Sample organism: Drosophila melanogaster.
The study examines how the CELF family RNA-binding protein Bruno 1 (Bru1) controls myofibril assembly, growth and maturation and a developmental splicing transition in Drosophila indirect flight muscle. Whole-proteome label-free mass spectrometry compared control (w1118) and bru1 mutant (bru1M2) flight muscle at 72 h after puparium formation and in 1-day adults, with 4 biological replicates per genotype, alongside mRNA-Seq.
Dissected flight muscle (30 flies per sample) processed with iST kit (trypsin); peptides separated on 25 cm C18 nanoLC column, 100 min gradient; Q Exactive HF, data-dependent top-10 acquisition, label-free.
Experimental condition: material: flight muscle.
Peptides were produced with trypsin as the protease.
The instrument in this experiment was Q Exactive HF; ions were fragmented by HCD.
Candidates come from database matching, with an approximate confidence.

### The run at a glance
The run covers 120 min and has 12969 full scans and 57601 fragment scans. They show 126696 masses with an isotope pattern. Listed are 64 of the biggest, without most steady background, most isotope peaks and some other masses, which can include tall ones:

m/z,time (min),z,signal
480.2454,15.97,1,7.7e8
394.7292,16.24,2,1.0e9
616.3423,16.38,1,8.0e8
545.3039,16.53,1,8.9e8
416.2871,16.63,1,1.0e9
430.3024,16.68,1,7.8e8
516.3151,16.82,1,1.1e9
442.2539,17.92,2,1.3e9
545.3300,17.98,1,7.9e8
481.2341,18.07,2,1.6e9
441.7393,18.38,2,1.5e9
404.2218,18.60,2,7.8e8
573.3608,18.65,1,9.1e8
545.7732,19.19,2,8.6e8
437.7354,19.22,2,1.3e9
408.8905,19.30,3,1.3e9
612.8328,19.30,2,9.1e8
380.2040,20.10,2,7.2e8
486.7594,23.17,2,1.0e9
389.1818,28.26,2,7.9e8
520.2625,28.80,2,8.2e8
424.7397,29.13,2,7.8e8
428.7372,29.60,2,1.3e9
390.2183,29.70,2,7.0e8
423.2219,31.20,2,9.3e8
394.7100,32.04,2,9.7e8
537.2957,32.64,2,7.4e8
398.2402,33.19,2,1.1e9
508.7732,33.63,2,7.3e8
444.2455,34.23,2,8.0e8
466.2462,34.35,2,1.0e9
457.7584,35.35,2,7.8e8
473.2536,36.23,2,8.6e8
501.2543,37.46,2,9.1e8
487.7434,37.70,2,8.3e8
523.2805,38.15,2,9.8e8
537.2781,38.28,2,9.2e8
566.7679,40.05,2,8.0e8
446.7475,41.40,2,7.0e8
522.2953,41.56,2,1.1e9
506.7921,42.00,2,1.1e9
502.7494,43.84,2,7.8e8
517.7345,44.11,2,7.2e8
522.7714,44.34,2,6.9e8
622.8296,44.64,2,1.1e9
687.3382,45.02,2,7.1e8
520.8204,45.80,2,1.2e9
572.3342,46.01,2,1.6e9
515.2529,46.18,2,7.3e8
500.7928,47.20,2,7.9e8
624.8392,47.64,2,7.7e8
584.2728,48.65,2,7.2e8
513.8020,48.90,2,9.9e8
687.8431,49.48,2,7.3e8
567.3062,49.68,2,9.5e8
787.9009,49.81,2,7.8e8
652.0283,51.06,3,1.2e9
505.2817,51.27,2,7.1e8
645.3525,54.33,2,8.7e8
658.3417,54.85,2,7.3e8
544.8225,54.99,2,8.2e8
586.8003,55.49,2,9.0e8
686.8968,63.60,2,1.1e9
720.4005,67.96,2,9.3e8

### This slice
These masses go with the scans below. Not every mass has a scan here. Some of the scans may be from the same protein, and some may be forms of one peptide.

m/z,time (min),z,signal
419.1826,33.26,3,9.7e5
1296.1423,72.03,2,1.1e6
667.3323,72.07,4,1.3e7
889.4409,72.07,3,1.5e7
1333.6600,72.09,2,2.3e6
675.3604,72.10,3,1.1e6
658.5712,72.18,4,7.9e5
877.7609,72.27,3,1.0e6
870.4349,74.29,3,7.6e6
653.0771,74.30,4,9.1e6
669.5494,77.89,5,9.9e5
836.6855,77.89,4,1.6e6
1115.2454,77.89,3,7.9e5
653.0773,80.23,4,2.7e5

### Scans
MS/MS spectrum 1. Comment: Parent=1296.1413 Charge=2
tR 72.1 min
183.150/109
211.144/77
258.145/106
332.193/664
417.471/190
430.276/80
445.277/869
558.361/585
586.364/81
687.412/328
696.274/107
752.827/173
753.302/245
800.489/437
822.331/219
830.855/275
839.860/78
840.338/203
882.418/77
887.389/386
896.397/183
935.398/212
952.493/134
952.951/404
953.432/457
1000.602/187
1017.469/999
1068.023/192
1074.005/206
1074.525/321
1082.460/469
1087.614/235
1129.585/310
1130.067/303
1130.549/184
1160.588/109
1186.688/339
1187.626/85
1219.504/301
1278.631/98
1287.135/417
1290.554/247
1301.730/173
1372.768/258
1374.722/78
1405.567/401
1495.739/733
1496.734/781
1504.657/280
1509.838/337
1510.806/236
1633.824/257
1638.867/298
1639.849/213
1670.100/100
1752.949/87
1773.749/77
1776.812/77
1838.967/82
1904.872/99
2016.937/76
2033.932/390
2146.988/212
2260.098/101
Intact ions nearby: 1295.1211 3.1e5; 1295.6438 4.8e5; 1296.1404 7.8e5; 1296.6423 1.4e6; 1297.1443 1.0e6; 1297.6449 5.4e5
Putative peptide: AFDHD[Dehydrated]GAGSIEHADVSSILEILGQK
Certainty: 65%
Also possible: AFD[Dehydrated]HDGAGSIEHADVSSILEILGQK (confidence 20%)
Source protein: RH03361p (TpnC4, Q8SZM6)
Peaks accounted for (best match): 258.145: y2-NH3; 332.193: y3; 445.277: y4; 558.361: y5; 687.412: y6; 696.274: b7; 752.827: b15^2; 753.302: b8; 800.489: y7; 822.331: b9-H2O; 830.855: b17-H2O^2; 839.860: b17^2; 840.338: b9; 887.389: b18-H2O^2; 896.397: b18^2; 935.398: b10-H2O; 952.951: b19^2; 1000.602: y9; 1017.469: b20^2; 1074.005: b21^2; 1082.460: b11; 1087.614: y10; 1129.585: y22^2; 1130.549: b22^2; 1186.688: y11; 1219.504: b12; 1287.135: parent-H2O^2; 1290.554: b13; 1301.730: y12; 1372.768: y13; 1405.567: b14; 1504.657: b15; 1509.838: y14; 1638.867: y15; 1773.749: b18-H2O; 1838.967: y17; 1904.872: b19; 2033.932: b20; 2146.988: b21; 2260.098: b22

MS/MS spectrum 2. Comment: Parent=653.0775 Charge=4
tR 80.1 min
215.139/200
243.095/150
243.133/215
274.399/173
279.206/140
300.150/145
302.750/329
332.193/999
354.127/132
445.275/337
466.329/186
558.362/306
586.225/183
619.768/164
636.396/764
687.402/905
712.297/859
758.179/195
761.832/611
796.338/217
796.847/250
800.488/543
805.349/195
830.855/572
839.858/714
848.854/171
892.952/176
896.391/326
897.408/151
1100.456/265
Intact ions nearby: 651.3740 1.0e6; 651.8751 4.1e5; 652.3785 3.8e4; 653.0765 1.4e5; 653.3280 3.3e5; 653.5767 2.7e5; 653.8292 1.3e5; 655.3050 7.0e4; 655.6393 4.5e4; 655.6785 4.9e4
Putative peptide: AFDHDGAGSIEHADVSSILEILGQK
Certainty: 90%
Source protein: RH03361p (TpnC4, Q8SZM6)
Peaks accounted for: 215.139: internal IE-CO; 243.133: internal IE; 332.193: y3; 445.275: y4; 558.362: y5; 586.225: b5; 687.402: y6; 712.297: b14^2; 761.832: b15^2; 796.338: b16-H2O^2; 800.488: y7; 805.349: b16^2; 839.858: b17-H2O^2; 848.854: b17^2; 896.391: b18-H2O^2; 1100.456: b11

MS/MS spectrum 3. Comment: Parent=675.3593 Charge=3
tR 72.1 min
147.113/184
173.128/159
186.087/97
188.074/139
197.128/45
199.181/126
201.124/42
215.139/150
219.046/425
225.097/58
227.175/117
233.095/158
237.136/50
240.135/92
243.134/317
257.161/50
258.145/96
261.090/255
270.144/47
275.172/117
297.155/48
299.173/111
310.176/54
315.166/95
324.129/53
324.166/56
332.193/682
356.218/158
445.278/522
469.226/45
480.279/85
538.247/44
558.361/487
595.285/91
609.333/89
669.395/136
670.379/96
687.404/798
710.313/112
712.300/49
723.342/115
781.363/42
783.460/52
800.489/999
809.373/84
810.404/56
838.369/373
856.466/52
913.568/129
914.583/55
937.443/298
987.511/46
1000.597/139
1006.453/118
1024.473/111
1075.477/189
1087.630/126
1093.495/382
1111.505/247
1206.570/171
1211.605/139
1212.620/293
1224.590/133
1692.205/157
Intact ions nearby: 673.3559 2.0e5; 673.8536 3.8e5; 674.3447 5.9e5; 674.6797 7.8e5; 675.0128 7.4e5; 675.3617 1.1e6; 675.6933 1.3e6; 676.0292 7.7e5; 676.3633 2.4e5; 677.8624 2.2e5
Against scan 2, this peptide measures about 585.22 Da lighter. The peaks in common include that scan's y3, y4, y5, y6 and y7. Shifted by that mass, divided by the ion's charge: scan 2's b15^2 to 469.226 (b10^2 here).
Putative peptide: GAGSIEHADVSSILEILGQK
Certainty: 99%
Source protein: RH03361p (TpnC4, Q8SZM6)
Peaks accounted for: 147.113: y1; 173.128: internal SI-CO; 186.087: b3; 199.181: internal IL-CO; 201.124: internal SI; 215.139: internal IE-CO; 227.175: internal IL; 243.134: internal IE; 257.161: y2-H2O; 258.145: y2-NH3; 275.172: y2; 299.173: internal LGQ; 315.166: y3-NH3; 324.129: internal HAD; 332.193: y3; 356.218: internal ILE; 445.278: y4; 469.226: b10^2; 558.361: y5; 669.395: y6-H2O; 670.379: y6-NH3; 687.404: y6; 723.342: b8; 783.460: y7-NH3; 800.489: y7; 838.369: b9; 913.568: y8; 937.443: b10; 1000.597: y9; 1006.453: b11-H2O; 1024.473: b11; 1087.630: y10; 1093.495: b12-H2O; 1111.505: b12; 1206.570: b13-H2O; 1224.590: b13

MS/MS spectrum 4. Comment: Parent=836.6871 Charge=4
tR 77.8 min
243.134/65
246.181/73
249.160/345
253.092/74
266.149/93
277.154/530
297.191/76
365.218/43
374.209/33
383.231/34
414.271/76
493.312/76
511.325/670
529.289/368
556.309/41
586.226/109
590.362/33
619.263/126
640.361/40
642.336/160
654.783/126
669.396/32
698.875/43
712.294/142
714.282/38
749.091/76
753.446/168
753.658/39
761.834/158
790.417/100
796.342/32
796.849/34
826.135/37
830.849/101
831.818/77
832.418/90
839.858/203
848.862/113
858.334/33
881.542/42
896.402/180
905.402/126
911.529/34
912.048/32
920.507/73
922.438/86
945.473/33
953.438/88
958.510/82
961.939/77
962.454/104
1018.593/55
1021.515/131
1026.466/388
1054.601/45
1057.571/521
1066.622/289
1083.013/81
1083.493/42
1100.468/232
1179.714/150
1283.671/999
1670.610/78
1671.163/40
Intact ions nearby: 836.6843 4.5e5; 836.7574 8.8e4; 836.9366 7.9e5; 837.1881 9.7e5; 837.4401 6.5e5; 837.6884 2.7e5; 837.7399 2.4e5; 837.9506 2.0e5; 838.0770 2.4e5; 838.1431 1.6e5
Relative to scan 2, this peptide measures about 734.44 Da heavier. Shared peaks include scan 2's b5, b11, b14^2, b15^2 and b17^2. Moved by the same mass: scan 2's y3 to 1066.622 (y10 here), y4 to 1179.714 (y11 here).
Putative peptide: AFDHDGAGSIEHADVSSILEILGQKLEPPAVK
Certainty: 99%
Source protein: RH03361p (TpnC4, Q8SZM6)
Peaks accounted for: 243.134: internal IE; 246.181: y2; 253.092: internal DH; 266.149: internal PPA; 365.218: internal PPAV; 414.271: y4; 511.325: y5; 586.226: b5; 590.362: y11^2; 619.263: b12^2; 640.361: y6; 654.783: b13^2; 712.294: b14^2; 714.282: b7; 753.446: y7; 761.834: b15^2; 796.342: b16-H2O^2; 796.849: b16-H2O^2 isotope; 832.418: parent-NH3^4; 839.858: b17-H2O^2; 848.862: b17^2; 858.334: b9; 881.542: y8; 896.402: b18-H2O^2; 905.402: b18^2; 911.529: y17^2; 958.510: y28^3; 961.939: b19^2; 1018.593: y19^2; 1026.466: b20^2; 1066.622: y10; 1083.013: b21^2; 1100.468: b11; 1179.714: y11

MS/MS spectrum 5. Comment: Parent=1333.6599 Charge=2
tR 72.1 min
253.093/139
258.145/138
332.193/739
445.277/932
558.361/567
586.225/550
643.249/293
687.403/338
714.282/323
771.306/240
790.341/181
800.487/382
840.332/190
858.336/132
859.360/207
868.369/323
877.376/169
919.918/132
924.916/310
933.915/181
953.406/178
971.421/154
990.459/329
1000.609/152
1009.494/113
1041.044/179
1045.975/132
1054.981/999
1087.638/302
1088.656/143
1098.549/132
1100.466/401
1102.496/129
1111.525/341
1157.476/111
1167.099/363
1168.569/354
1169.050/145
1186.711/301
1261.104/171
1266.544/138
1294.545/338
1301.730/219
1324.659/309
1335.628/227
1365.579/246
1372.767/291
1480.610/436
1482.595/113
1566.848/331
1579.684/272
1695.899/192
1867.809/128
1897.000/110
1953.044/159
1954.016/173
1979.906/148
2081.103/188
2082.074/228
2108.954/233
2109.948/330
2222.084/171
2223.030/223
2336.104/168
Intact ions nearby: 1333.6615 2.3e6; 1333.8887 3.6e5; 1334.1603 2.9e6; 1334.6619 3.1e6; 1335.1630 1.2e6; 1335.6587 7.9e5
Against scan 2, the neutral mass is about 57.02 Da heavier. The peaks in common include scan 2's b5, b11, y3, y4, y5, y6 and y7. Moved by the same mass, divided by the ion's charge: scan 2's b15^2 to 790.341, b17^2 to 877.376.
Putative peptide: AFDHDGAGSIEH[Carbamidomethyl]ADVSSILEILGQK
Certainty: 90%
Source protein: RH03361p (TpnC4, Q8SZM6)
Peaks accounted for: 253.093: internal DH; 258.145: y2-NH3; 332.193: y3; 445.277: y4; 558.361: y5; 586.225: b5; 643.249: b6; 687.403: y6; 714.282: b7; 771.306: b8; 790.341: b15^2; 800.487: y7; 840.332: b9-H2O; 858.336: b9; 868.369: b17-H2O^2; 877.376: b17^2; 924.916: b18-H2O^2; 933.915: b18^2; 953.406: b10-H2O; 971.421: b10; 990.459: b19^2; 1000.609: y9; 1041.044: y20^2; 1045.975: b20-H2O^2; 1054.981: b20^2; 1087.638: y10; 1100.466: b11; 1111.525: b21^2; 1167.099: y22^2; 1186.711: y11; 1266.544: a12; 1294.545: b12; 1301.730: y12; 1324.659: parent-H2O^2; 1365.579: b13; 1372.767: y13; 1480.610: b14; 1566.848: y14; 1579.684: b15; 1695.899: y15; 1953.044: y18; 1979.906: b19; 2081.103: y20; 2108.954: b20; 2109.948: b20 isotope

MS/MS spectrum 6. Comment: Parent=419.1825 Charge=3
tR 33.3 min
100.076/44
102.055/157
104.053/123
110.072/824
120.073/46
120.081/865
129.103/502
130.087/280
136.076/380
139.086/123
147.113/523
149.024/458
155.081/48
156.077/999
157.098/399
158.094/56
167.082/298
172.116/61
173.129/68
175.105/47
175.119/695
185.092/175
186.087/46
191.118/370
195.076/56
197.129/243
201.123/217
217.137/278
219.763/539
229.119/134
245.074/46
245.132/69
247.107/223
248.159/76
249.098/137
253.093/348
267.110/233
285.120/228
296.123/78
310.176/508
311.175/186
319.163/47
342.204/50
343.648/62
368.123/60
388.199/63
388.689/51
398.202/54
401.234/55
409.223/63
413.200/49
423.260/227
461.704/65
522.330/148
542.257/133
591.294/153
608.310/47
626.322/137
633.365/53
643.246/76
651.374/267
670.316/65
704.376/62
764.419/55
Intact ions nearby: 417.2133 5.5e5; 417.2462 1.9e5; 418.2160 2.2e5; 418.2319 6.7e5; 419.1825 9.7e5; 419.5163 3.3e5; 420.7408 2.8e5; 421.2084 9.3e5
Against scan 5, this peptide measures about 1410.78 Da lighter. Recurring here: scan 5's b6. Shifted by that mass, divided by the ion's charge: scan 5's y15 to 285.120 (y2 here), y18 to 542.257 (y5 here), y20 to 670.316 (y7 here), y22^2 to 461.704 (y9^2 here).
Putative peptide: AFDHDGAGSIEH
Certainty: 99%
Source protein: RH03361p (TpnC4, Q8SZM6)
Peaks accounted for: 102.055: Imm-E; 110.072: Imm-H; 120.081: Imm-F; 156.077: y1; 186.087: internal GAG; 191.118: a2; 267.110: y2-H2O; 285.120: y2; 368.123: internal DHD; 398.202: y3; 461.704: y9^2; 542.257: y5; 643.246: b6; 670.316: y7

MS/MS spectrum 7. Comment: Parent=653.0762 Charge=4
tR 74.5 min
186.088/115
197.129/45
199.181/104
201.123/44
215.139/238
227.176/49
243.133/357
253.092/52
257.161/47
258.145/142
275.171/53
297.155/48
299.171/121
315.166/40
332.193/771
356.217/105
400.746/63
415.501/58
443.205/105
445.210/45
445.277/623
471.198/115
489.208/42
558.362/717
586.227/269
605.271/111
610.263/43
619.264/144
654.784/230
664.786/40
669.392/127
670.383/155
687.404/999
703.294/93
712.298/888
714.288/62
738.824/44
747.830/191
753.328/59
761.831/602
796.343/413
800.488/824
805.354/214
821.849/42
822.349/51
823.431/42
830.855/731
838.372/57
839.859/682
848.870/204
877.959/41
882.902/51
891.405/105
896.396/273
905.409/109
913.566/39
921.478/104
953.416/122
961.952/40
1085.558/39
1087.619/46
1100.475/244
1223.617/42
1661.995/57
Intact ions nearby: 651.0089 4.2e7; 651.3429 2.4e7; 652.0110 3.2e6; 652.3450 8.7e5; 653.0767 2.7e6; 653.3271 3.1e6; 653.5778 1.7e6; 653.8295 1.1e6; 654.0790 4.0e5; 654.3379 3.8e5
The same precursor as scan 2, but 6 min earlier. The peaks in common include scan 2's b15^2, b16^2, b17^2, y3, y4, y5, y6 and y7.
Putative peptide: AFDHDGAGSIEHADVSSILEILGQK
Certainty: 99%
Source protein: RH03361p (TpnC4, Q8SZM6)
Peaks accounted for: 186.088: internal GQ; 199.181: internal IL-CO; 201.123: internal SI; 215.139: internal IE-CO; 227.176: internal IL; 243.133: internal IE; 253.092: internal DH; 257.161: y2-H2O; 258.145: y2-NH3; 275.171: y2; 299.171: internal LGQ; 315.166: y3-NH3; 332.193: y3; 356.217: internal ILE; 400.746: y7^2; 443.205: a4; 445.277: y4; 471.198: b4; 558.362: y5; 586.227: b5; 610.263: b12-H2O^2; 619.264: b12^2; 654.784: b13^2; 669.392: y6-H2O; 670.383: y6-NH3; 687.404: y6; 703.294: b14-H2O^2; 712.298: b14^2; 714.288: b7; 761.831: b15^2; 796.343: b16-H2O^2; 800.488: y7; 805.354: b16^2; 839.859: b17-H2O^2; 848.870: b17^2; 896.396: b18-H2O^2; 905.409: b18^2; 913.566: y8; 953.416: b10-H2O; 961.952: b19^2; 1087.619: y10; 1100.475: b11

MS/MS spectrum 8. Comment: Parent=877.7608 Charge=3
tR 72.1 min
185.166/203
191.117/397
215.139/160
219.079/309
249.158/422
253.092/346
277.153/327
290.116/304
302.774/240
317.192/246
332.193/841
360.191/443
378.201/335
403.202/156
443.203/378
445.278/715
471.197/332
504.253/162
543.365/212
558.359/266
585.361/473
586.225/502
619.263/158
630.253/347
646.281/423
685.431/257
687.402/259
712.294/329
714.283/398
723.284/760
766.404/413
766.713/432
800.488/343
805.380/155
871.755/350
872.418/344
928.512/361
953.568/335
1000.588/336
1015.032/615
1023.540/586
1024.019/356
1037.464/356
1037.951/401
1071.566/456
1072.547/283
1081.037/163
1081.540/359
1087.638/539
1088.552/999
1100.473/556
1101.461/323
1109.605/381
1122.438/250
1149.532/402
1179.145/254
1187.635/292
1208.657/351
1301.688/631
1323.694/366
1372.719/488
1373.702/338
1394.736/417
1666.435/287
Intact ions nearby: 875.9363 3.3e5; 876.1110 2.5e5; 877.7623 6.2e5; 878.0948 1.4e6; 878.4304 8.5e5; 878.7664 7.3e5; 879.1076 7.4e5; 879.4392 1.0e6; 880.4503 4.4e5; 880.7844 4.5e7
Compared with scan 2, this peptide measures about 21.98 Da heavier. Recurring here: scan 2's b5, b11, y3, y4, y5, y6 and y7. Shifted by that mass, divided by the ion's charge: that scan's b14^2 to 723.284.
Putative peptide: AFDHDGAGSIEHADVSSILEILGQK + a sodium ion in place of a proton (+21.982 Da) (site open)
Certainty: 90%
Source protein: RH03361p (TpnC4, Q8SZM6)
Peaks accounted for: 191.117: a2; 253.092: internal DH; 332.193: y3; 443.203: a4; 445.278: y4; 471.197: b4; 558.359: y5; 586.225: b5; 619.263: b12^2; 687.402: y6; 714.283: b7; 723.284: b14^2; 766.404: y14^2; 766.713: y22^3; 800.488: y7; 871.755: parent-H2O^3; 1000.588: y9; 1015.032: y20-NH3^2; 1023.540: y20^2; 1037.464: b20^2; 1081.037: y21^2; 1081.540: y21^2 isotope; 1087.638: y10; 1100.473: b11; 1323.694: y12; 1394.736: y13

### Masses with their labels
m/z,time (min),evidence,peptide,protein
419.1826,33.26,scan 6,AFDHDGAGSIEH,TpnC4
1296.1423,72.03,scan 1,AFDHD[Dehydrated]GAGSIEHADVSSILEILGQK (site uncertain),TpnC4
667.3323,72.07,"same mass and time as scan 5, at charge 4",AFDHDGAGSIEH[Carbamidomethyl]ADVSSILEILGQK,TpnC4
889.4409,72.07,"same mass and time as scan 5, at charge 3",AFDHDGAGSIEH[Carbamidomethyl]ADVSSILEILGQK,TpnC4
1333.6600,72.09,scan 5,AFDHDGAGSIEH[Carbamidomethyl]ADVSSILEILGQK,TpnC4
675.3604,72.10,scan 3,GAGSIEHADVSSILEILGQK,TpnC4
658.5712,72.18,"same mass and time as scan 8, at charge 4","AFDHDGAGSIEHADVSSILEILGQK plus a sodium ion in place of a proton (+21.982 Da), site not determined",TpnC4
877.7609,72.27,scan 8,AFDHDGAGSIEHADVSSILEILGQK + a sodium ion in place of a proton (+21.982 Da) (site open),TpnC4
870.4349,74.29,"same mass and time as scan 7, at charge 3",AFDHDGAGSIEHADVSSILEILGQK,TpnC4
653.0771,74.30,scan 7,AFDHDGAGSIEHADVSSILEILGQK,TpnC4
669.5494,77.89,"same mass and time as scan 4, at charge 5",AFDHDGAGSIEHADVSSILEILGQKLEPPAVK,TpnC4
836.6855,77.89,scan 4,AFDHDGAGSIEHADVSSILEILGQKLEPPAVK,TpnC4
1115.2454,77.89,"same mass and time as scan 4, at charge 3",AFDHDGAGSIEHADVSSILEILGQKLEPPAVK,TpnC4
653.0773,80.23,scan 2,AFDHDGAGSIEHADVSSILEILGQK,TpnC4

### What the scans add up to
- Scans 1, 2, 3, 4, 5, 6, 7 and 8: 4 peptides of RH03361p (TpnC4, Q8SZM6). These scans cover residues 20-51 of its 153 residues.